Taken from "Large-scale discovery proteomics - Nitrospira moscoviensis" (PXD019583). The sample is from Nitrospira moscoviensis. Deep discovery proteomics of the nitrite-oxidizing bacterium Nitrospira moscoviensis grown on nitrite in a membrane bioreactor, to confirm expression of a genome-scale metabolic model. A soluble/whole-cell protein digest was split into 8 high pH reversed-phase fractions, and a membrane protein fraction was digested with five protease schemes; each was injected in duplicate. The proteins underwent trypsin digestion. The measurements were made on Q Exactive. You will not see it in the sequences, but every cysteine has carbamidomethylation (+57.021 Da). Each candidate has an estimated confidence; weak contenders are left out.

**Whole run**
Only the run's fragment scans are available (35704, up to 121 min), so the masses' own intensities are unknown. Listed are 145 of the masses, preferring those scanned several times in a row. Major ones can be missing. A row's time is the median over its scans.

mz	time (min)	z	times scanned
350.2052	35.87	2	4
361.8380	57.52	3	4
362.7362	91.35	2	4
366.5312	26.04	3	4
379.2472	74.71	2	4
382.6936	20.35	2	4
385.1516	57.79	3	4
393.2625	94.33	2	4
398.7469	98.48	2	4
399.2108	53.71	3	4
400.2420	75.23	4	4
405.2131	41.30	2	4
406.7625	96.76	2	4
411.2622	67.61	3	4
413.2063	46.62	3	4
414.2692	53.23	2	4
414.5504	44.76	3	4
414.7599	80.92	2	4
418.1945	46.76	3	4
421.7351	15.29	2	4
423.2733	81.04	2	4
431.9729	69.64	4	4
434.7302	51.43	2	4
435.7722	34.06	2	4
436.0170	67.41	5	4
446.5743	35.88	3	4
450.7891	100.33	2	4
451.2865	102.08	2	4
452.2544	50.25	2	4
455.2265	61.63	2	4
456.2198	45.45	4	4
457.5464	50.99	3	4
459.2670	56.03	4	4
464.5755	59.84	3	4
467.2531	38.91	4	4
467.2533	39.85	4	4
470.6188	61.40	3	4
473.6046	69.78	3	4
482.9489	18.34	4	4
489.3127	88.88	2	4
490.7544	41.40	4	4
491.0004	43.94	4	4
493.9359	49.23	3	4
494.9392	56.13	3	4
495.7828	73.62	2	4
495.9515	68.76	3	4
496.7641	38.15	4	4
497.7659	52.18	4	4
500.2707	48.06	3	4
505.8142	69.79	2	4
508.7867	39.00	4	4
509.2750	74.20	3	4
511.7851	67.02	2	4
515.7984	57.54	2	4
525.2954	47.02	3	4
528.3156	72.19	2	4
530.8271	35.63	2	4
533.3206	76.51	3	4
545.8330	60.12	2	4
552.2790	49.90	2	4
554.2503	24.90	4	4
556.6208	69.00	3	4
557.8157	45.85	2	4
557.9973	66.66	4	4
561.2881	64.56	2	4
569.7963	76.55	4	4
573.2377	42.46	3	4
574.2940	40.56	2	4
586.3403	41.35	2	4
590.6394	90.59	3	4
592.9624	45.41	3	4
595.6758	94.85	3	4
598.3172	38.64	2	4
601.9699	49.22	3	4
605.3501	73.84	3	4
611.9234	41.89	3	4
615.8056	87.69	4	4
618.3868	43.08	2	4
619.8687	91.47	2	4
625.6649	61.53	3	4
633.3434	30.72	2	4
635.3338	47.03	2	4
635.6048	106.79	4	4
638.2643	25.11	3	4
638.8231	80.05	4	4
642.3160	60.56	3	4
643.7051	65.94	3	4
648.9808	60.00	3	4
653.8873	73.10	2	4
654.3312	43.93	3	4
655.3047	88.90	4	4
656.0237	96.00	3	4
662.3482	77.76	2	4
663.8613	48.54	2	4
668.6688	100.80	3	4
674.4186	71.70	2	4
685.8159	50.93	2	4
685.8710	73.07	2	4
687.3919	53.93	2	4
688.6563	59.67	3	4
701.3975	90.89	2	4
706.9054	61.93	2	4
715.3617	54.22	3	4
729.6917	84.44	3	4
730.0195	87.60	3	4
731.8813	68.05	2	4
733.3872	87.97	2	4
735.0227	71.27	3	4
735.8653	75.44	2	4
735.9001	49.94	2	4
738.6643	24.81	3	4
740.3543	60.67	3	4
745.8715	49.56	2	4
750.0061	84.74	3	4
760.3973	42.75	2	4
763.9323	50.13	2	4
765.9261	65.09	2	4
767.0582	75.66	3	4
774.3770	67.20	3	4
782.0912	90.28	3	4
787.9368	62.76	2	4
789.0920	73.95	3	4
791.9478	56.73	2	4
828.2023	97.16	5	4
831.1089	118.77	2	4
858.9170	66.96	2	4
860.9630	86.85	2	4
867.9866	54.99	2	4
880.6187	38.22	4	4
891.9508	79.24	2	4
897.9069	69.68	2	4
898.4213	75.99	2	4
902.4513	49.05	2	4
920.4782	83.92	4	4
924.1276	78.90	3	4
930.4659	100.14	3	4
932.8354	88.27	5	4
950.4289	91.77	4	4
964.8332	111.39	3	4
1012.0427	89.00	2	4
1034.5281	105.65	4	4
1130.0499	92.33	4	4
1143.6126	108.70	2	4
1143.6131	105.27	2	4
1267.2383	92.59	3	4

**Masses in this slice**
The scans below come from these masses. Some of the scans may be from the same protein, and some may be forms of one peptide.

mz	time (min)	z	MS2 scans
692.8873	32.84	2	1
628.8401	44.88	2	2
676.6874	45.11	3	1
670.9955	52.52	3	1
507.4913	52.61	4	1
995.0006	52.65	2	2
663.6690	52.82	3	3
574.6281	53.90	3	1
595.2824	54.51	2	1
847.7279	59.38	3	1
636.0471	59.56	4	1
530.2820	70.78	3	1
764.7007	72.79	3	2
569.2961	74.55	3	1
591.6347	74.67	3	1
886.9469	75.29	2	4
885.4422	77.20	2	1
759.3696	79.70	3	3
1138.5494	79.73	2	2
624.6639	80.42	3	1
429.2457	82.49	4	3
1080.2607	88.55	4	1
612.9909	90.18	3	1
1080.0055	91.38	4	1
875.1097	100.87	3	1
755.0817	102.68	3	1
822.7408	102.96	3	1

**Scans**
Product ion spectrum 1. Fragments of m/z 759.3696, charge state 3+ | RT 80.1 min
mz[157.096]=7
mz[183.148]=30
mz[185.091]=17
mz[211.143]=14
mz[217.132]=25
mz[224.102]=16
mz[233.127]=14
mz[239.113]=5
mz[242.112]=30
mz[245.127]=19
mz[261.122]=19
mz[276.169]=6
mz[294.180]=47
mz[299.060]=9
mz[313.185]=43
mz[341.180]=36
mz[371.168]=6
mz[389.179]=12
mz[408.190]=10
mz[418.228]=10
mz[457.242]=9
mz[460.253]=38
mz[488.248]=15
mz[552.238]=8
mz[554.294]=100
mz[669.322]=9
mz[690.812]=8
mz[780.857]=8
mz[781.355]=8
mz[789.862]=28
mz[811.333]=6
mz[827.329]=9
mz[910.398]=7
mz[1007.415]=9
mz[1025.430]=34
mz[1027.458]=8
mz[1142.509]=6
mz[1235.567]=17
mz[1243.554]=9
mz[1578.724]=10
Suggested sequence: FPSGVPIPTHTDQMVDPYFK [confident, 99%]
Peak identities:
157.096 → int GV
183.148 → int PI-CO
185.091 → int PS
211.143 → int PI
217.132 → a2
224.102 → int PSG-H2O
233.127 → int PY-CO
239.113 → int TH
242.112 → int PSG
245.127 → b2
261.122 → int PY
276.169 → y2-H2O
294.180 → y2
341.180 → int PSGV
371.168 → b4-H2O
389.179 → b4
408.190 → int PYF
457.242 → y3
460.253 → a5
488.248 → b5
552.238 → int PTHTD
554.294 → y4
669.322 → y5
690.812 → y11++
780.857 → y13-H2O++
781.355 → y13-NH3++
789.862 → y13++
1142.509 → y9
1243.554 → y10
1578.724 → y13

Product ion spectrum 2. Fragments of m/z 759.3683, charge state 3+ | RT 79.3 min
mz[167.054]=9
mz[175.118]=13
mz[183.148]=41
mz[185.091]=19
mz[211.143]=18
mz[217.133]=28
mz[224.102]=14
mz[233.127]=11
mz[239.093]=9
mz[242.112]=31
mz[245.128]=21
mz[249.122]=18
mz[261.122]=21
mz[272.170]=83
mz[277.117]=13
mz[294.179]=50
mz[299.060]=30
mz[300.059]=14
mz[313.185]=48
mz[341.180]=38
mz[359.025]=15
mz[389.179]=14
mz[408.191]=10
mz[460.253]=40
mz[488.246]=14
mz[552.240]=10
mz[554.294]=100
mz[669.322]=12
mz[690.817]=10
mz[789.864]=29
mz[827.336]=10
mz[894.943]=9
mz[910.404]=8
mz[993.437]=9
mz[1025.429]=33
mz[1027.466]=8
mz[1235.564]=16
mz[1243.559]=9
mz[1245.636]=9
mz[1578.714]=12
The same precursor as scan 1. Shared peaks include scan 1's b5, y2, y4, y5, y10, y11++, y13 and y13++.
Suggested sequence: FPSGVPIPTHTDQMVDPYFK [fairly confident, 90%]
Peak identities:
217.133 → a2
224.102 → int PSG-H2O
242.112 → int PSG
245.128 → b2
294.179 → y2
341.180 → int PSGV
389.179 → b4
408.191 → int PYF
460.253 → a5
488.246 → b5
552.240 → int PTHTD
554.294 → y4
669.322 → y5
690.817 → y11++
789.864 → y13++
1243.559 → y10
1578.714 → y13

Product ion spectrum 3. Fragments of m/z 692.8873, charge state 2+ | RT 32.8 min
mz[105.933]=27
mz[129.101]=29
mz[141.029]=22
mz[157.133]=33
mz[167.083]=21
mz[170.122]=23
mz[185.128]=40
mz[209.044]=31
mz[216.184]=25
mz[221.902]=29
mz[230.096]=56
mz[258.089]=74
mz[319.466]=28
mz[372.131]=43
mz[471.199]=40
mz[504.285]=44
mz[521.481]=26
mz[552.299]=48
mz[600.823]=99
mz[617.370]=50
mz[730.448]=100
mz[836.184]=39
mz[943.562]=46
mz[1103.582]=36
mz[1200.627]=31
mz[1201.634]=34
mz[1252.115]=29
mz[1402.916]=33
Suggested sequence: IAPCNVLISNRK [confident, 99%]
Peak identities:
129.101 → y1-H2O
157.133 → a2
185.128 → b2
230.096 → int PC-CO
258.089 → int PC
372.131 → int PCN
471.199 → int PCNV
504.285 → y4
552.299 → y9++
600.823 → y10++
617.370 → y5
730.448 → y6
943.562 → y8
1103.582 → y9
1200.627 → y10
1201.634 → y10 iso1

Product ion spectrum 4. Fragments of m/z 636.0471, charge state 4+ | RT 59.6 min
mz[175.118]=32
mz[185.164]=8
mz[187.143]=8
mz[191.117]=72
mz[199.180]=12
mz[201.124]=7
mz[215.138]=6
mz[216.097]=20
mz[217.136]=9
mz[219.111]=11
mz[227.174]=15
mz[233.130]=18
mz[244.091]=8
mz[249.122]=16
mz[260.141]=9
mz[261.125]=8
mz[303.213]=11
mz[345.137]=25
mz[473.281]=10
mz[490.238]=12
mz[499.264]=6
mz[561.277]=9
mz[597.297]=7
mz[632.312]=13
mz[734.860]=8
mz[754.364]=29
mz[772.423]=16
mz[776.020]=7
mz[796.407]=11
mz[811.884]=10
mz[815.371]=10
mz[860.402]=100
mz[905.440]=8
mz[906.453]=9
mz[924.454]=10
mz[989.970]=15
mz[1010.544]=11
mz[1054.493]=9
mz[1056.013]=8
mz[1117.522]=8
Suggested sequence: AFTNEMKPDAYRPDTTAAAWER [confident, 99%]
Peak identities:
175.118 → y1
191.117 → a2
216.097 → int TN
219.111 → b2
244.091 → int NE
249.122 → int FT
260.141 → int MK
345.137 → int TNE
490.238 → y3
561.277 → y4
632.312 → y5
754.364 → y13++
811.884 → y14++
860.402 → y15++
905.440 → y8
924.454 → y16++
989.970 → y17++
1054.493 → y18++
1117.522 → y10

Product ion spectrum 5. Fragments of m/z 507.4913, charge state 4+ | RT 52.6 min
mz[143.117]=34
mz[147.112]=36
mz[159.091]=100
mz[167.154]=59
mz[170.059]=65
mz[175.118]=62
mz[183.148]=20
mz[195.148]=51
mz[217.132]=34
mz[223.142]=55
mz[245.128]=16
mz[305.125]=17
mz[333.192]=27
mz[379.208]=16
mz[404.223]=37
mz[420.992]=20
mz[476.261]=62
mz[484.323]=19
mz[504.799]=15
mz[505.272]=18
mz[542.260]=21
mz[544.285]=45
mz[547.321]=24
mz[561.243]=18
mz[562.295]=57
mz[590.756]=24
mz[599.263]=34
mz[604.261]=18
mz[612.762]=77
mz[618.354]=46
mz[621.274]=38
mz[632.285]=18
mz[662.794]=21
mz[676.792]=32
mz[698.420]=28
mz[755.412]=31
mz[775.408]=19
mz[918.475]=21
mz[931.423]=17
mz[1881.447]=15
Suggested sequence: TTTHSAPFTLEQIGTGTAR and a calcium ion in place of two protons (+37.947 Da), position not fixed by the fragments [tentative, 40%]; alternatively other [tentative, 60%]
Peak identities:
175.118 → y1
404.223 → y4
505.272 → y5
542.260 → y10++
544.285 → y6-H2O
562.295 → y6
612.762 → b11++
676.792 → b12++

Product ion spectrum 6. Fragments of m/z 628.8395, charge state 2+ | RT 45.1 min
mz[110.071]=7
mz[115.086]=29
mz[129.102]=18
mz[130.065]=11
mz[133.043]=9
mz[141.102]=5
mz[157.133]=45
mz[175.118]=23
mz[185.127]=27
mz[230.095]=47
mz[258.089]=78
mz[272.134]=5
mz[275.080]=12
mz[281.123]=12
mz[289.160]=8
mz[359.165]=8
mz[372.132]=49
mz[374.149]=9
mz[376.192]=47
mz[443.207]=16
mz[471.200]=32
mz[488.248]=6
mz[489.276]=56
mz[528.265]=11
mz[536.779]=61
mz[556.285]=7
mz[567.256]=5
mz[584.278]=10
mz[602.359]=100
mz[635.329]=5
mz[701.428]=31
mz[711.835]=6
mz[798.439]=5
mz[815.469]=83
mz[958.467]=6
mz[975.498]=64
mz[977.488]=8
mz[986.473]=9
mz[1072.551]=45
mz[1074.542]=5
Compared with scan 3, this peptide measures about 128.10 Da lighter. The peaks in common include that scan's b2. Shifted by that mass: scan 3's y4 to 376.192 (y3 here), y5 to 489.276 (y4 here), y6 to 602.359 (y5 here), y8 to 815.469 (y7 here), y9 to 975.498 (y8 here).
Suggested sequence: IAPCNVLISNR [confident, 99%]
Peak identities:
133.043 → imm C(cam)
157.133 → a2
175.118 → y1
185.127 → b2
230.095 → int PC-CO
258.089 → int PC
272.134 → y2-NH3
275.080 → int CN
289.160 → y2
359.165 → y3-NH3
372.132 → int PCN
374.149 → int CNV
376.192 → y3
471.200 → int PCNV
488.248 → y8++
489.276 → y4
528.265 → y9-NH3++
536.779 → y9++
602.359 → y5
701.428 → y6
798.439 → y7-NH3
815.469 → y7
958.467 → y8-NH3
975.498 → y8
1072.551 → y9

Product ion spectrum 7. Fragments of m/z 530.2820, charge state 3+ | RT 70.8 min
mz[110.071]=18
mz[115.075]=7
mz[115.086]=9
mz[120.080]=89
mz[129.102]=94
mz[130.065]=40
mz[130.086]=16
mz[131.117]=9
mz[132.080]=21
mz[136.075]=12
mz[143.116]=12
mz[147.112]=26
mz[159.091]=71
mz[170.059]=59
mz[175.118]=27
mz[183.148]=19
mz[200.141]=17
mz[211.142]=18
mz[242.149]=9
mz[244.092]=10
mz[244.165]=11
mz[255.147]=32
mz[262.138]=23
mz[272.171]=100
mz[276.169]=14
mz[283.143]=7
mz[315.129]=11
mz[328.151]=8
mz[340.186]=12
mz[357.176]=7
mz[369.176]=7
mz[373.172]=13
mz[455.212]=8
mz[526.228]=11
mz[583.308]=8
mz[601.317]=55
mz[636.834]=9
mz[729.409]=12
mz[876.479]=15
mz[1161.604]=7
Suggested sequence: WLQDAVFKPLEDK [confident, 99%]
Peak identities:
120.080 → imm F
129.102 → y1-H2O
130.086 → y1-NH3
147.112 → y1
159.091 → imm W
183.148 → int PL-CO
211.142 → int PL
242.149 → int LQ
244.092 → int QD
262.138 → y2
272.171 → a2
276.169 → int FK
315.129 → int QDA
340.186 → int PLE
357.176 → int LQD
373.172 → y3-H2O
455.212 → int PLED
526.228 → b4-NH3
583.308 → y5-H2O
601.317 → y5
729.409 → y6
876.479 → y7
1161.604 → y10

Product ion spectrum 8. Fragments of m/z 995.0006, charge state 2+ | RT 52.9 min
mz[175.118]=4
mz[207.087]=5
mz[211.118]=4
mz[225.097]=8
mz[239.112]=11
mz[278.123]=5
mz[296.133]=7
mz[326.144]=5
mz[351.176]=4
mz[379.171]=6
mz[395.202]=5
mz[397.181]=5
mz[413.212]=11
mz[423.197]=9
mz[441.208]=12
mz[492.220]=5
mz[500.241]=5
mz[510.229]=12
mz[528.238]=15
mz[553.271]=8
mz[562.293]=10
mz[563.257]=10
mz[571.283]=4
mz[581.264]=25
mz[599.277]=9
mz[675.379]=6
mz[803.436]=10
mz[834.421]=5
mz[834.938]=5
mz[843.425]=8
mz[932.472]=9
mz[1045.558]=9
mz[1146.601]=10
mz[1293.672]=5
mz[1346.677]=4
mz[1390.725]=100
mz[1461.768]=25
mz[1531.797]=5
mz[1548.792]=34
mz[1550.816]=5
Suggested sequence: TTTHSAPFTLEQIGTGTAR [confident, 99%]
Peak identities:
175.118 → y1
207.087 → int HS-H2O
211.118 → int TH-CO
225.097 → int HS
239.112 → int TH
278.123 → int HSA-H2O
296.133 → int HSA
326.144 → int THS
397.181 → int THSA
413.212 → a4
423.197 → b4-H2O
441.208 → b4
500.241 → a5
510.229 → b5-H2O
528.238 → b5
562.293 → y6
571.283 → a6
581.264 → b6-H2O
599.277 → b6
675.379 → y7
803.436 → y8
834.421 → y16-H2O++
843.425 → y16++
932.472 → y9
1045.558 → y10
1146.601 → y11
1293.672 → y12
1390.725 → y13
1461.768 → y14
1548.792 → y15

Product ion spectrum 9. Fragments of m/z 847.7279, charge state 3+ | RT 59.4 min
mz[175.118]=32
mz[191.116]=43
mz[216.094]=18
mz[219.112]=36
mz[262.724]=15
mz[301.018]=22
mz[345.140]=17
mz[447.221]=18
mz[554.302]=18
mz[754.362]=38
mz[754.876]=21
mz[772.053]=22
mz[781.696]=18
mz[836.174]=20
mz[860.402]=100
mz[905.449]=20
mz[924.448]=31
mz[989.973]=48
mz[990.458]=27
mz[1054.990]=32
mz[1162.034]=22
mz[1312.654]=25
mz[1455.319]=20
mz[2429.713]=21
Same neutral mass as scan 4, in a different charge state and at about the same time. The peaks in common include scan 4's b2, y1, y8, y13++, y15++, y16++ and y17++.
Suggested sequence: AFTNEMKPDAYRPDTTAAAWER [fairly confident, 90%]
Peak identities:
175.118 → y1
191.116 → a2
216.094 → int TN
219.112 → b2
345.140 → int TNE
754.362 → y13++
860.402 → y15++
905.449 → y8
924.448 → y16++
989.973 → y17++
1162.034 → y20++

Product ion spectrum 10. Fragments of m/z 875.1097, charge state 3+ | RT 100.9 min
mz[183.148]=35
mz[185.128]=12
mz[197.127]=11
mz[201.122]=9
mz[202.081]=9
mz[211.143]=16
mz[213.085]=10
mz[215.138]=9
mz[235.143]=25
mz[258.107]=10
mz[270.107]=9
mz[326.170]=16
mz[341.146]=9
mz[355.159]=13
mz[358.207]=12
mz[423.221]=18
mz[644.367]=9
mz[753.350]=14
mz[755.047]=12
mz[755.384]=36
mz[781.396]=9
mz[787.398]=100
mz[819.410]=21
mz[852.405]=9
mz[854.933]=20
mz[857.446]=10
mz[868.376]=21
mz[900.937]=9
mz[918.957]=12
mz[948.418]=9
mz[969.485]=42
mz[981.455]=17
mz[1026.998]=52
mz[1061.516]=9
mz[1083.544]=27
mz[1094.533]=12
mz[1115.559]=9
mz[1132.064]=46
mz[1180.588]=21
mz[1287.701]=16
Suggested sequence: YVPPIDTQAEYTIAWTEEALRR selected as M+1 [fairly confident, 90%]
Peak identities:
235.143 → a2
326.170 → int PID
423.221 → int PPID
755.047 → y19+++
755.384 → y19+++ iso1
787.398 → y20+++
819.410 → y13++
854.933 → y14++
857.446 → y7-NH3
918.957 → y15++
969.485 → y16++
1026.998 → y17++
1083.544 → y18++
1132.064 → y19++
1180.588 → y20++

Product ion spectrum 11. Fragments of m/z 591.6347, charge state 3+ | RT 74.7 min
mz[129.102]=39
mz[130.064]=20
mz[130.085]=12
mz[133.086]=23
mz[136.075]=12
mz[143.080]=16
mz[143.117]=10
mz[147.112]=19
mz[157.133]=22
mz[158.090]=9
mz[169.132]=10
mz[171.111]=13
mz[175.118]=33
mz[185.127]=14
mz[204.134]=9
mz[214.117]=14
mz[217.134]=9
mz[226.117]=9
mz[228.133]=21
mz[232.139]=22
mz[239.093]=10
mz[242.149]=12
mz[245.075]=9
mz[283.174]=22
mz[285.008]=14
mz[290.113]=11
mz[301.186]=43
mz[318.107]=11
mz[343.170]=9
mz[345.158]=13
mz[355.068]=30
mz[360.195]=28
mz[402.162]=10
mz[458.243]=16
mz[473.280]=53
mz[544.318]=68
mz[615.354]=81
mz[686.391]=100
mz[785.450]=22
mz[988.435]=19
Suggested sequence: LGGMVTANDEVAAALQGR [confident, 99%]
Peak identities:
143.080 → int AA
143.117 → a2
157.133 → int AL-CO
158.090 → y1-NH3
171.111 → b2
175.118 → y1
185.127 → int AL
214.117 → int AAA
228.133 → b3
232.139 → y2
242.149 → int LQ
245.075 → int DE
343.170 → y3-NH3
345.158 → int GGMV
360.195 → y3
402.162 → int TAND
458.243 → b5
473.280 → y4
544.318 → y5
615.354 → y6
686.391 → y7
785.450 → y8
988.435 → b10

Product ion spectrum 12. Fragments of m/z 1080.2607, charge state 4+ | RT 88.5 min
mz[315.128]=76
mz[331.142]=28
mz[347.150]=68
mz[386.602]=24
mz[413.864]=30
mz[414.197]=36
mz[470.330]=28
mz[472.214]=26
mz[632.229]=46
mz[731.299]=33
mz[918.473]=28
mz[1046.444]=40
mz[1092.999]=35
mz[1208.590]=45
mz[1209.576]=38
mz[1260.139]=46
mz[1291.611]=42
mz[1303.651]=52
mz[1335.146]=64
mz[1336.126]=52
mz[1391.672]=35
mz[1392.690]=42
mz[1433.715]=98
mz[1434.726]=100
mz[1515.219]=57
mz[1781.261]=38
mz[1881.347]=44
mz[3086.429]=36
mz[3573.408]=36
Suggested sequence: MQADDAVAQDLMGSTLSGMM[+15.9949]TQVVEEKPKPSGTTQAYLDR selected as M+2 [doubtful, 35%]; alternatively MQADDAVAQDLMGSTLSGM[+15.9949]MTQVVEEKPKPSGTTQAYLDR selected as M+2 [doubtful, 25%]; alternatively other [tentative, 40%]
The fragments leave the site open.
Peak identities, taking the likeliest candidate:
315.128 → int QAD
331.142 → b3
414.197 → int VAQD
632.229 → b6
731.299 → b7
1208.590 → y11
1291.611 → y23++
1335.146 → y24++
1391.672 → y25++
1433.715 → y13
1434.726 → y13 iso1

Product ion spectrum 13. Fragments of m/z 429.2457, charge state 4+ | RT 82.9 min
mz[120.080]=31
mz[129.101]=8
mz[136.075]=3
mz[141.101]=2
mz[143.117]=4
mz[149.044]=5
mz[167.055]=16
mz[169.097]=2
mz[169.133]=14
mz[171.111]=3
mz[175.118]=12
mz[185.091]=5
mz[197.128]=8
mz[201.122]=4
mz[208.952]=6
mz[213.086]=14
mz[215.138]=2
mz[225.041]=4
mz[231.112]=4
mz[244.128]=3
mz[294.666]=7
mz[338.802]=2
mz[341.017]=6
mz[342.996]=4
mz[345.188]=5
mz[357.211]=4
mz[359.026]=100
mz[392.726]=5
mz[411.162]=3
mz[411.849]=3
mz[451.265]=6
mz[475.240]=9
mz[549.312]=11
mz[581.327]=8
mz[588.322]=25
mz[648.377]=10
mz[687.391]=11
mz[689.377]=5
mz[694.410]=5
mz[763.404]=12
Suggested sequence: ELLKDLFAPVLYHR [fairly confident, 90%]
Peak identities:
120.080 → imm F
136.075 → imm Y
175.118 → y1
215.138 → a2
294.666 → y4++
357.211 → int LKD
392.726 → y6++
475.240 → y3
581.327 → b5-H2O
588.322 → y4
687.391 → y5
694.410 → b6-H2O

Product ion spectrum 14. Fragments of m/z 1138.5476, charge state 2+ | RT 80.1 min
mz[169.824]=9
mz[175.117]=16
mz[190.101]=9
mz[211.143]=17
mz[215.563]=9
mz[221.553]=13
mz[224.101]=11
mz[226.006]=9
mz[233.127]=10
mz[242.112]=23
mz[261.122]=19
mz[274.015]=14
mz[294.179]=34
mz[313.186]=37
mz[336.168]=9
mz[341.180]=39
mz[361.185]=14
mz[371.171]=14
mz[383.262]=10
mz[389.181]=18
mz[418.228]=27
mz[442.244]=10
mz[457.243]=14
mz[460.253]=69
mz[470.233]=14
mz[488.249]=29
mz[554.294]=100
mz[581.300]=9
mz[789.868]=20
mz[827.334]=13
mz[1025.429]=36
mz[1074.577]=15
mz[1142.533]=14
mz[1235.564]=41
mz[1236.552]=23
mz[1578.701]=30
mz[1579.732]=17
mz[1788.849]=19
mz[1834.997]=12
The same neutral mass as scan 2, in a different charge state. Recurring here: scan 2's b4, b5, y2, y4, y13 and y13++.
Suggested sequence: FPSGVPIPTHTDQMVDPYFK [fairly confident, 90%]
Peak identities:
224.101 → int PSG-H2O
242.112 → int PSG
294.179 → y2
336.168 → int PTH
341.180 → int PSGV
361.185 → a4
371.171 → b4-H2O
389.181 → b4
457.243 → y3
460.253 → a5
470.233 → b5-H2O
488.249 → b5
554.294 → y4
789.868 → y13++
1578.701 → y13
1788.849 → y15

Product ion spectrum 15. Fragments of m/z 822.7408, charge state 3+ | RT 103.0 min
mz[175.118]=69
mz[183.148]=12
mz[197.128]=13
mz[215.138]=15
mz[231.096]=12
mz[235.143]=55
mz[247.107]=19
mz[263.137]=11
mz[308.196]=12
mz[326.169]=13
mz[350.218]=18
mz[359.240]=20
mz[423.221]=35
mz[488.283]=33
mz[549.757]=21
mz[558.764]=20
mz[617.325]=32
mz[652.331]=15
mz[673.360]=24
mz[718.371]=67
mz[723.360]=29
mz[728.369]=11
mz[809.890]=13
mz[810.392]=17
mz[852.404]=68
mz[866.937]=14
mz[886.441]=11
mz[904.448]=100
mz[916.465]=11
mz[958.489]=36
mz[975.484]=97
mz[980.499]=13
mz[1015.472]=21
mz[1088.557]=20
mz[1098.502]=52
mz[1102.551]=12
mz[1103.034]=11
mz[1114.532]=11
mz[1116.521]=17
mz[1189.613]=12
Suggested sequence: YVPPIDTQAEYTIAWTEEALR [confident, 99%]
Peak identities:
175.118 → y1
197.128 → int VP
215.138 → int TI
231.096 → int TE
235.143 → a2
263.137 → b2
308.196 → int PPI
326.169 → int PID
359.240 → y3
423.221 → int PPID
488.283 → y4
617.325 → y5
652.331 → int PPIDTQ
718.371 → y6
886.441 → y7-H2O
904.448 → y7
975.484 → y8
1088.557 → y9
1102.551 → y19++
1114.532 → b10
1189.613 → y10

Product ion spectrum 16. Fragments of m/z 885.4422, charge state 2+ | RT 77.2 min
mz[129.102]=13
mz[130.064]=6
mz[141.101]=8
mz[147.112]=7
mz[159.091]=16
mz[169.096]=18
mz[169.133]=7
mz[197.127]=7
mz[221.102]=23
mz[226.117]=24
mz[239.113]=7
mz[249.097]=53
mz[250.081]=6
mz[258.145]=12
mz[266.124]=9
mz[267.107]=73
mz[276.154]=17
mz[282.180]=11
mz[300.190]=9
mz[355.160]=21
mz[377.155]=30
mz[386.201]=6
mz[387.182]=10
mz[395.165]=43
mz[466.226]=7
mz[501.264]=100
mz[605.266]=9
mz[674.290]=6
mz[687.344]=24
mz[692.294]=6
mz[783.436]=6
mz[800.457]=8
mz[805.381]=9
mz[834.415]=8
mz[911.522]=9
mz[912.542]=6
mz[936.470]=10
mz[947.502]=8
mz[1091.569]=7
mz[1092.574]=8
Suggested sequence: EHQIDSILFWPQEK [confident, 99%]
Peak identities:
129.102 → y1-H2O
147.112 → y1
159.091 → imm W
226.117 → int PQ
239.113 → a2
249.097 → b2-H2O
258.145 → y2-H2O
266.124 → int HQ
267.107 → b2
276.154 → y2
355.160 → int PQE
377.155 → b3-H2O
386.201 → y3-H2O
387.182 → y3-NH3
395.165 → b3
501.264 → y4
605.266 → b5-H2O
687.344 → y5
692.294 → b6-H2O
805.381 → b7-H2O
834.415 → y6
936.470 → b8
947.502 → y7

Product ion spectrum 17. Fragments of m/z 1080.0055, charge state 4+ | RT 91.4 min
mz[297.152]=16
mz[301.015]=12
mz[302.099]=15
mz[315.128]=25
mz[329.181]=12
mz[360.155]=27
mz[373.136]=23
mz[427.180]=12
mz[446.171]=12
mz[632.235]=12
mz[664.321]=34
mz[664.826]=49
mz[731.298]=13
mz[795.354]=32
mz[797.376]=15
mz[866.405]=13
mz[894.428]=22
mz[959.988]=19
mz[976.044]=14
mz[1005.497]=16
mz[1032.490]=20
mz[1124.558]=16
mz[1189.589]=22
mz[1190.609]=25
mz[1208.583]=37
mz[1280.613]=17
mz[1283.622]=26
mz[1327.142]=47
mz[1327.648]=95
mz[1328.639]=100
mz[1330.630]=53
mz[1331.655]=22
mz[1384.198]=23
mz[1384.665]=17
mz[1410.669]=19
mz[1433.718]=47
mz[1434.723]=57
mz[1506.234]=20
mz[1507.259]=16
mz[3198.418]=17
Suggested sequence: MQADDAVAQDLM[+15.9949]GSTLSGMMTQVVEEKPKPSGTTQAYLDR selected as M+1 [fairly confident, 90%]
Peak identities:
315.128 → int QAD
329.181 → int TQV
446.171 → b4
632.235 → b6
731.298 → b7
959.988 → y17++
1189.589 → y21++
1208.583 → y11
1283.622 → y23++
1327.142 → y24++
1327.648 → y24++ iso1
1433.718 → y13
1434.723 → y13 iso1
1506.234 → y28++

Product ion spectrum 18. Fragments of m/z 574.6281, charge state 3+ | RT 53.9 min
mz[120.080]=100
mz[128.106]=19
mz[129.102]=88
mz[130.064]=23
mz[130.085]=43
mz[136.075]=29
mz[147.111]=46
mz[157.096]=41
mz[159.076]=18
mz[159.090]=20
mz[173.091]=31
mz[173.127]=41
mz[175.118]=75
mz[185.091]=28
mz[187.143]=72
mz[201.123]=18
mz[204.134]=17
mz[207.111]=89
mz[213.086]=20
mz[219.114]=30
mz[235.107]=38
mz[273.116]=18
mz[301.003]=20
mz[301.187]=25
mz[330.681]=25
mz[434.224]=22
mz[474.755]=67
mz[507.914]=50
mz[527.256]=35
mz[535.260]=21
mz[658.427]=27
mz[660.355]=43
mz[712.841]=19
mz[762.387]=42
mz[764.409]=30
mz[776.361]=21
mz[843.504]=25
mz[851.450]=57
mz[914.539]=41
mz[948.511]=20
Suggested sequence: TGNLKDM[+15.9949]IANLTGTEK [fairly confident, 90%]
Peak identities:
129.102 → y1-H2O
130.085 → y1-NH3
147.111 → y1
159.076 → b2
273.116 → b3
434.224 → y4
535.260 → y5
762.387 → y7
776.361 → b7

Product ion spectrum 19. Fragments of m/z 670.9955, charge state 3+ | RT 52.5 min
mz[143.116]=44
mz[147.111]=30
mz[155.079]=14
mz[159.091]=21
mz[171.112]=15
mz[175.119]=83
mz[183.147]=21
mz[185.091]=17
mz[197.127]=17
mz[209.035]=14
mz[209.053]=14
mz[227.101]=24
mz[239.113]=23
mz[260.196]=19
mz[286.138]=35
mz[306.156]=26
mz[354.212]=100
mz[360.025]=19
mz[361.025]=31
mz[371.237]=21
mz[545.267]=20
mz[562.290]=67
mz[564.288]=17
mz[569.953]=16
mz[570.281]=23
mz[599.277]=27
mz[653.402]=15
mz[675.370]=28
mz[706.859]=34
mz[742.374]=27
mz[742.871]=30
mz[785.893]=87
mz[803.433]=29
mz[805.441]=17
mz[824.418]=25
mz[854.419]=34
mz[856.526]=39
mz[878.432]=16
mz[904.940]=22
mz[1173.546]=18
Compared with scan 8, this peptide measures about 21.98 Da heavier. Recurring here: scan 8's b6, y1, y6, y7 and y8. Shifted by that mass, divided by the ion's charge: scan 8's y16++ to 854.419.
Suggested sequence: TTTHSAPFTLEQIGTGTAR with a sodium ion in place of a proton (+21.982 Da) (unlocalised) [fairly confident, 90%]
Peak identities:
143.116 → int IG-CO
171.112 → int IG
175.119 → y1
185.091 → b2-H2O
239.113 → int TH
286.138 → b3-H2O
545.267 → y6-NH3
562.290 → y6
569.953 → y16+++
599.277 → b6
675.370 → y7
706.859 → y13++
742.374 → y14++
742.871 → y14++ iso1
785.893 → y15++
803.433 → y8
854.419 → y16++
904.940 → y17++

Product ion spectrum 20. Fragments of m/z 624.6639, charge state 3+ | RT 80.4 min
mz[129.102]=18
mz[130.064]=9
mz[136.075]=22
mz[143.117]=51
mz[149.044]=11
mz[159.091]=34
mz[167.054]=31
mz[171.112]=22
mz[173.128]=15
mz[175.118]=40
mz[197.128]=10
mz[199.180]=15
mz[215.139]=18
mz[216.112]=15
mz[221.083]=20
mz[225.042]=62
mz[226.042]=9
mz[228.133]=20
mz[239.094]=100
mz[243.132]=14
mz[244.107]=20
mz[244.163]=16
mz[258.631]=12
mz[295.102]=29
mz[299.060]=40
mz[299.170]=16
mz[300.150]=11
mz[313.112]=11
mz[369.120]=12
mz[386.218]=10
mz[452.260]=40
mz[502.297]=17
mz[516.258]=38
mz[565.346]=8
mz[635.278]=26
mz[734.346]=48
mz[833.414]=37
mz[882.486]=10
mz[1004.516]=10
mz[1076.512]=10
Suggested sequence: not identified

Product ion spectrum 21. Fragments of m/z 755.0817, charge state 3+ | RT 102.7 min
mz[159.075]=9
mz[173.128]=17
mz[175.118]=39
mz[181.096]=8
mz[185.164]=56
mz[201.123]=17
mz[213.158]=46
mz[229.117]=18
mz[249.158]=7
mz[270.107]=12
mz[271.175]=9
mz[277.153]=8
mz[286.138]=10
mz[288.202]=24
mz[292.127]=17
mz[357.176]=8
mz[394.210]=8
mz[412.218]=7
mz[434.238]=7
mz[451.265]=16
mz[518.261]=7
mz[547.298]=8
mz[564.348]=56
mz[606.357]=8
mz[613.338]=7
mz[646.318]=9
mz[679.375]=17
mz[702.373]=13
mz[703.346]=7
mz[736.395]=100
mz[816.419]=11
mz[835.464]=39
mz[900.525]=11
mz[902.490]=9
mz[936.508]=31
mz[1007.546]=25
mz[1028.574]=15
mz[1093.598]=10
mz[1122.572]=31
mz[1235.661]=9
Suggested sequence: LVIGPGSLYQIDATVGDIYLR [confident, 99%]
Peak identities:
173.128 → int SL-CO
175.118 → y1
185.164 → a2
201.123 → int SL
213.158 → b2
229.117 → int ID
249.158 → int LY-CO
271.175 → y2-NH3
277.153 → int LY
286.138 → int GDI
288.202 → y2
292.127 → int YQ
357.176 → int QID
434.238 → y3-NH3
451.265 → y3
518.261 → int PGSLY
564.348 → y4
606.357 → b7-H2O
646.318 → int PGSLYQ
679.375 → y5
736.395 → y6
835.464 → y7
936.508 → y8
1007.546 → y9
1028.574 → b10
1122.572 → y10
1235.661 → y11

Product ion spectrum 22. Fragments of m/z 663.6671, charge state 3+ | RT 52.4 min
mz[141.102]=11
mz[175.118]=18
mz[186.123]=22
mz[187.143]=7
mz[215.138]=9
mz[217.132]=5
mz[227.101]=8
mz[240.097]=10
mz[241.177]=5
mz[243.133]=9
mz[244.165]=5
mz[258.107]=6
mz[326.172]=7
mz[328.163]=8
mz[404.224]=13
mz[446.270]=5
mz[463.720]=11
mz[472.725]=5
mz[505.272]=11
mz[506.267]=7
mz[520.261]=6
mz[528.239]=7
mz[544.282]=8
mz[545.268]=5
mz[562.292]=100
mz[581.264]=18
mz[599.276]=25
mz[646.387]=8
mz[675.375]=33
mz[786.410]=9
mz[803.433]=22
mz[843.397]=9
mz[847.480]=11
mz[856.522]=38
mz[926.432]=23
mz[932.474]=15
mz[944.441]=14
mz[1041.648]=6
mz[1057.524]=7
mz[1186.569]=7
The same neutral mass as scan 8, at another charge and at about the same time. Recurring here: that scan's b5, b6, y1, y6, y7, y8 and y9.
Suggested sequence: TTTHSAPFTLEQIGTGTAR [confident, 99%]
Peak identities:
175.118 → y1
187.143 → int TL-CO
215.138 → int TL
240.097 → int EQ-H2O
243.133 → int LE
258.107 → int EQ
404.224 → y4
463.720 → b9-H2O++
472.725 → b9++
505.272 → y5
520.261 → b10-H2O++
528.239 → b5
544.282 → y6-H2O
545.268 → y6-NH3
562.292 → y6
581.264 → b6-H2O
599.276 → b6
675.375 → y7
786.410 → y8-NH3
803.433 → y8
843.397 → b8
926.432 → b9-H2O
932.474 → y9
944.441 → b9
1057.524 → b10
1186.569 → b11

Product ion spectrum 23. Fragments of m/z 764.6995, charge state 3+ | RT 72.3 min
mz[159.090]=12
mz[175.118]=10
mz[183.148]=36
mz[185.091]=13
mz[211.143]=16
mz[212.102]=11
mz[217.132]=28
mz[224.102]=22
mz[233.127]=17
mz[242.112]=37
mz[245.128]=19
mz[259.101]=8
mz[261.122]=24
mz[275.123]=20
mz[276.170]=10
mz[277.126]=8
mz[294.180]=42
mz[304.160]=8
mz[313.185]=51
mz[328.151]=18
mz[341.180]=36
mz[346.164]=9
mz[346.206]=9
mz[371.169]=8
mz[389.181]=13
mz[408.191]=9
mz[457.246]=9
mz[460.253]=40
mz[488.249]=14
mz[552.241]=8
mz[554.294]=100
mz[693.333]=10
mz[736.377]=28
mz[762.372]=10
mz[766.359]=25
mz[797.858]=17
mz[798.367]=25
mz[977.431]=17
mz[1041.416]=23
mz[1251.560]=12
Relative to scan 1, the neutral mass is about 15.99 Da heavier. Shared peaks include scan 1's b2, b4, b5, y2, y3 and y4. Moved by the same mass, divided by the ion's charge: scan 1's y13++ to 797.858.
Suggested sequence: FPSGVPIPTHTDQM[+15.9949]VDPYFK [fairly confident, 90%]
Peak identities:
217.132 → a2
224.102 → int PSG-H2O
242.112 → int PSG
245.128 → b2
276.170 → y2-H2O
294.180 → y2
341.180 → int PSGV
371.169 → b4-H2O
389.181 → b4
408.191 → int PYF
457.246 → y3
460.253 → a5
488.249 → b5
552.241 → int PTHTD
554.294 → y4
797.858 → y13++
798.367 → y13++ iso1

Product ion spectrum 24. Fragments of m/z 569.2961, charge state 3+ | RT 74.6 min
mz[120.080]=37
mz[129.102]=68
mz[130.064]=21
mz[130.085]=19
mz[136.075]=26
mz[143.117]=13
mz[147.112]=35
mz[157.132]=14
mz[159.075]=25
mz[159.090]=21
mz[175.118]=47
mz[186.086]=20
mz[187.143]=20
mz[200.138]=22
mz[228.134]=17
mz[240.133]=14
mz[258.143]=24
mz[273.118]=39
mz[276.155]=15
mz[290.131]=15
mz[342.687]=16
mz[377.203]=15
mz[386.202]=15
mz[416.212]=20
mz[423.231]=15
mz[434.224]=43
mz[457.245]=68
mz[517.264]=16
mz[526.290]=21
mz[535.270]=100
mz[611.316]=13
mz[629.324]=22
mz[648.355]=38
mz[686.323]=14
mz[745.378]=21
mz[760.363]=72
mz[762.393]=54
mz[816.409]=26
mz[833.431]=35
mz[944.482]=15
Compared with scan 18, the neutral mass is about 16.00 Da lighter. The peaks in common include scan 18's b2, b3, y1, y4, y5 and y7. Shifted by that mass: scan 18's b7 to 760.363.
Suggested sequence: TGNLKDMIANLTGTEK [confident, 99%]
Peak identities:
129.102 → y1-H2O
130.085 → y1-NH3
147.112 → y1
159.075 → b2
186.086 → int AN
200.138 → int NL-CO
228.134 → int NL
258.143 → y2-H2O
273.118 → b3
276.155 → y2
377.203 → y3
386.202 → b4
416.212 → y4-H2O
434.224 → y4
517.264 → y5-H2O
535.270 → y5
611.316 → b6-H2O
629.324 → b6
648.355 → y6
745.378 → y7-NH3
760.363 → b7
762.393 → y7
816.409 → y8-NH3
833.431 → y8
944.482 → b9

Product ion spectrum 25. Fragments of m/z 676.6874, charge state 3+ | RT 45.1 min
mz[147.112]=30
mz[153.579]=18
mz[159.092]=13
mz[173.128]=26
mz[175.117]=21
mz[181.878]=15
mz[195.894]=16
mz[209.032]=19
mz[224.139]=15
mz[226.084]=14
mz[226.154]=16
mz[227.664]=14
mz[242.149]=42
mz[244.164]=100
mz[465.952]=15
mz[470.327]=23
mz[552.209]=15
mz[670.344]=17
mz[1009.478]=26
Suggested sequence: not identified

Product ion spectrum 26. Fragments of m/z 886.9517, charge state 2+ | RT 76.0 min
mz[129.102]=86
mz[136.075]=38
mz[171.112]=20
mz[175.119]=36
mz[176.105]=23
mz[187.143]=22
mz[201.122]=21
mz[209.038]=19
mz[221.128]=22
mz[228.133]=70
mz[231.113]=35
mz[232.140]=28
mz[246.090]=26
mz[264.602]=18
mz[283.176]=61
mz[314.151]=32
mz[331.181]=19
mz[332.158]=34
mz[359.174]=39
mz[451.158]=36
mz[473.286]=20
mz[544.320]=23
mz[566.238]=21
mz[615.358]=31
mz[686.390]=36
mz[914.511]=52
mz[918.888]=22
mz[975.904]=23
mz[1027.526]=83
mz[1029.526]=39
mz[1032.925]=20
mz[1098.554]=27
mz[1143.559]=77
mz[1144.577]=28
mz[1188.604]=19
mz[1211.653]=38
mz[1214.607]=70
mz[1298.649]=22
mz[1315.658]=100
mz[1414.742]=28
Same neutral mass as scan 11, at another charge. Shared peaks include that scan's b2, b3, y1, y2, y4, y5, y6 and y7.
Suggested sequence: LGGMVTANDEVAAALQGR [confident, 99%]
Peak identities:
171.112 → b2
175.119 → y1
201.122 → int VT
228.133 → b3
232.140 → y2
246.090 → int GGM
331.181 → a4
359.174 → b4
473.286 → y4
544.320 → y5
615.358 → y6
686.390 → y7
914.511 → y9
1029.526 → y10
1143.559 → y11
1214.607 → y12
1298.649 → y13-NH3
1315.658 → y13
1414.742 → y14

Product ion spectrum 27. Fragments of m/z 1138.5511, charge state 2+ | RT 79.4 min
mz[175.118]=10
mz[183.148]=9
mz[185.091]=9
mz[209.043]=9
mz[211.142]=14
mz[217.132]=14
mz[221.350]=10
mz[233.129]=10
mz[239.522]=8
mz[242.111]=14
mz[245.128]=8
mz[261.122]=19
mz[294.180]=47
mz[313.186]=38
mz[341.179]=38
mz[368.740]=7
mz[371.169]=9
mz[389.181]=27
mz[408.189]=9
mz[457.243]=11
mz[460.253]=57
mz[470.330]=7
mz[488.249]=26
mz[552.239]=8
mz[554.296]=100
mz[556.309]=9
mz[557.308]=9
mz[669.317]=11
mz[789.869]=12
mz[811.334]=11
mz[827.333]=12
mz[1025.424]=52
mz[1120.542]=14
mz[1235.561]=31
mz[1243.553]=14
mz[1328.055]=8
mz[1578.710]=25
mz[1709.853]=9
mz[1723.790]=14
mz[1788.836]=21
The same neutral mass as scan 1, in a different charge state. Shared peaks include scan 1's b5, y2, y3, y4, y5, y10, y13 and y13++.
Suggested sequence: FPSGVPIPTHTDQMVDPYFK [fairly confident, 90%]
Peak identities:
183.148 → int PI-CO
185.091 → int PS
211.142 → int PI
217.132 → a2
233.129 → int PY-CO
242.111 → int PSG
245.128 → b2
261.122 → int PY
294.180 → y2
341.179 → int PSGV
371.169 → b4-H2O
389.181 → b4
408.189 → int PYF
457.243 → y3
460.253 → a5
488.249 → b5
552.239 → int PTHTD
554.296 → y4
669.317 → y5
789.869 → y13++
1243.553 → y10
1578.710 → y13
1788.836 → y15

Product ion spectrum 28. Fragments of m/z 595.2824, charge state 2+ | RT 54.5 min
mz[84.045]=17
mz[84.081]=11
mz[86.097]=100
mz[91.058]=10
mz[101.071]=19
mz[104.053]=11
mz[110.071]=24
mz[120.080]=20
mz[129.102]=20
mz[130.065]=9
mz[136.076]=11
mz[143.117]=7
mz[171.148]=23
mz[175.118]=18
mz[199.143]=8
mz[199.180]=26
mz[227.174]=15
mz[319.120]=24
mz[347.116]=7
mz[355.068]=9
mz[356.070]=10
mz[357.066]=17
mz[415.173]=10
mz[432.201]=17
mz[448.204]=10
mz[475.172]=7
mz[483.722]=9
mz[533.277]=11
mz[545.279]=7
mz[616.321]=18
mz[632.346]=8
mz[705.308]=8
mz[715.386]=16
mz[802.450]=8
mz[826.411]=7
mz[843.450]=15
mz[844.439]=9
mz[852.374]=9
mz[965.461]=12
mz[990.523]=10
Suggested sequence: CWQVAIPCR [confident, 99%]
Peak identities:
84.045 → imm Q-NH3
86.097 → imm L/I
101.071 → imm Q
175.118 → y1
319.120 → a2
347.116 → b2
415.173 → y3-NH3
432.201 → y3
475.172 → b3
545.279 → y4
616.321 → y5
715.386 → y6
826.411 → y7-NH3
843.450 → y7

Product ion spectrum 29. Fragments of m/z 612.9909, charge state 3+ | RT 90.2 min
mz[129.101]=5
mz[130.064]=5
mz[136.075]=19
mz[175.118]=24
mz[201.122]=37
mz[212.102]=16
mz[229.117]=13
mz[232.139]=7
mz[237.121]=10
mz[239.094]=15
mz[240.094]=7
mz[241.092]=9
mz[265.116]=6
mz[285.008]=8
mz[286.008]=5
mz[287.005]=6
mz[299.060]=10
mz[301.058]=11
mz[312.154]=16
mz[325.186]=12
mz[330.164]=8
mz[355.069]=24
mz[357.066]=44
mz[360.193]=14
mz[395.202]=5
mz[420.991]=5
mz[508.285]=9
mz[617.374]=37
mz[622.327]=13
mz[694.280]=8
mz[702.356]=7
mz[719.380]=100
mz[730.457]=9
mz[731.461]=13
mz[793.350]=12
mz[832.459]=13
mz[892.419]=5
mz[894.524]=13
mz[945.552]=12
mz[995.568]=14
Suggested sequence: LACEGYVVIIPNLYGR [confident, 99%]
Peak identities:
136.075 → imm Y
175.118 → y1
212.102 → int PN
232.139 → y2
325.186 → int IPN
360.193 → y6++
395.202 → y3
508.285 → y4
622.327 → y5
694.280 → b6
702.356 → y6-NH3
719.380 → y6
793.350 → b7
832.459 → y7
892.419 → b8
945.552 → y8

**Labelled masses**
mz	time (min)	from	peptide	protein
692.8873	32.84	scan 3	IAPCNVLISNRK	Putative Universal stress protein UspA (Modular protein) (A0A0K2G7V8)
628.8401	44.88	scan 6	IAPCNVLISNR	Putative Universal stress protein UspA (Modular protein) (A0A0K2G7V8)
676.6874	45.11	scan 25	no label	-
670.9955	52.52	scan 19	TTTHSAPFTLEQIGTGTAR with a sodium ion in place of a proton (+21.982 Da); the site is not settled	Putative Carboxymethylenebutenolidase (A0A0K2GDG4)
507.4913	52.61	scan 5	TTTHSAPFTLEQIGTGTAR plus a calcium ion in place of two protons (+37.947 Da), site not determined (only a guess)	Putative Carboxymethylenebutenolidase (A0A0K2GDG4), if the peptide is right
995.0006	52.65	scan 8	TTTHSAPFTLEQIGTGTAR	Putative Carboxymethylenebutenolidase (A0A0K2GDG4)
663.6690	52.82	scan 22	TTTHSAPFTLEQIGTGTAR	Putative Carboxymethylenebutenolidase (A0A0K2GDG4)
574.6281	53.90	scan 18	TGNLKDM[+15.9949]IANLTGTEK	Putative Universal stress protein UspA (Modular protein) (A0A0K2G7V8)
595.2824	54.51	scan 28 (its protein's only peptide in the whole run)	CWQVAIPCR	Methyltransferase FkbM domain-containing protein (A0A0K2GG09) (rests on one peptide)
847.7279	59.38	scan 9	AFTNEMKPDAYRPDTTAAAWER	Putative Carboxymethylenebutenolidase (A0A0K2GDG4)
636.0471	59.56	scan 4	AFTNEMKPDAYRPDTTAAAWER	Putative Carboxymethylenebutenolidase (A0A0K2GDG4)
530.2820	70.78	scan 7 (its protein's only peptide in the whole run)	WLQDAVFKPLEDK	tatC (rests on one peptide)
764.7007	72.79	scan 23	FPSGVPIPTHTDQM[+15.9949]VDPYFK	Putative Carboxymethylenebutenolidase (A0A0K2GDG4)
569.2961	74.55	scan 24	TGNLKDMIANLTGTEK	Putative Universal stress protein UspA (Modular protein) (A0A0K2G7V8)
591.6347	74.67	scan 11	LGGMVTANDEVAAALQGR	Putative Carboxymethylenebutenolidase (A0A0K2GDG4)
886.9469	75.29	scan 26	LGGMVTANDEVAAALQGR	Putative Carboxymethylenebutenolidase (A0A0K2GDG4)
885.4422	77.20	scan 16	EHQIDSILFWPQEK	Putative Carboxymethylenebutenolidase (A0A0K2GDG4)
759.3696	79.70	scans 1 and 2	FPSGVPIPTHTDQMVDPYFK	Putative Carboxymethylenebutenolidase (A0A0K2GDG4)
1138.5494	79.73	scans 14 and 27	FPSGVPIPTHTDQMVDPYFK	Putative Carboxymethylenebutenolidase (A0A0K2GDG4)
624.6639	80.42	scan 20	no label	-
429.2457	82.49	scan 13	ELLKDLFAPVLYHR	Putative Carboxymethylenebutenolidase (A0A0K2GDG4)
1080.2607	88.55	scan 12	MQADDAVAQDLMGSTLSGMM[+15.9949]TQVVEEKPKPSGTTQAYLDR selected as M+2 (only a guess)	Putative Universal stress protein UspA (Modular protein) (A0A0K2G7V8), if the peptide is right
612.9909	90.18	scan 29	LACEGYVVIIPNLYGR	Putative Carboxymethylenebutenolidase (A0A0K2GDG4)
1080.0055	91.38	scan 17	MQADDAVAQDLM[+15.9949]GSTLSGMMTQVVEEKPKPSGTTQAYLDR selected as M+1	Putative Universal stress protein UspA (Modular protein) (A0A0K2G7V8)
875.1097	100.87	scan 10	YVPPIDTQAEYTIAWTEEALRR selected as M+1	Putative Universal stress protein UspA (Modular protein) (A0A0K2G7V8)
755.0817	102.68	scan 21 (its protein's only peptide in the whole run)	LVIGPGSLYQIDATVGDIYLR	Putative Transposon Tn7 transposition protein TnsB (A0A0K2GJK8) (rests on one peptide)
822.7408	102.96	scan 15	YVPPIDTQAEYTIAWTEEALR	Putative Universal stress protein UspA (Modular protein) (A0A0K2G7V8)

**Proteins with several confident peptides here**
- Scans 1, 2, 4, 8, 9, 11, 13, 14, 16, 19, 22, 23, 26, 27 and 29: 7 peptides of Putative Carboxymethylenebutenolidase (NITMOv2_2241, A0A0K2GDG4). These scans cover residues 2-40, 46-59, 85-118, 183-196 and 233-254 of its 266 residues. Scan 5 may belong here too.
- Scans 3, 6, 10, 15, 17, 18 and 24: 6 peptides of Putative Universal stress protein UspA (Modular protein) (NITMOv2_0498, A0A0K2G7V8). These scans cover residues 319-352, 418-457 and 684-699 of its 701 residues. Scan 12 may belong here too.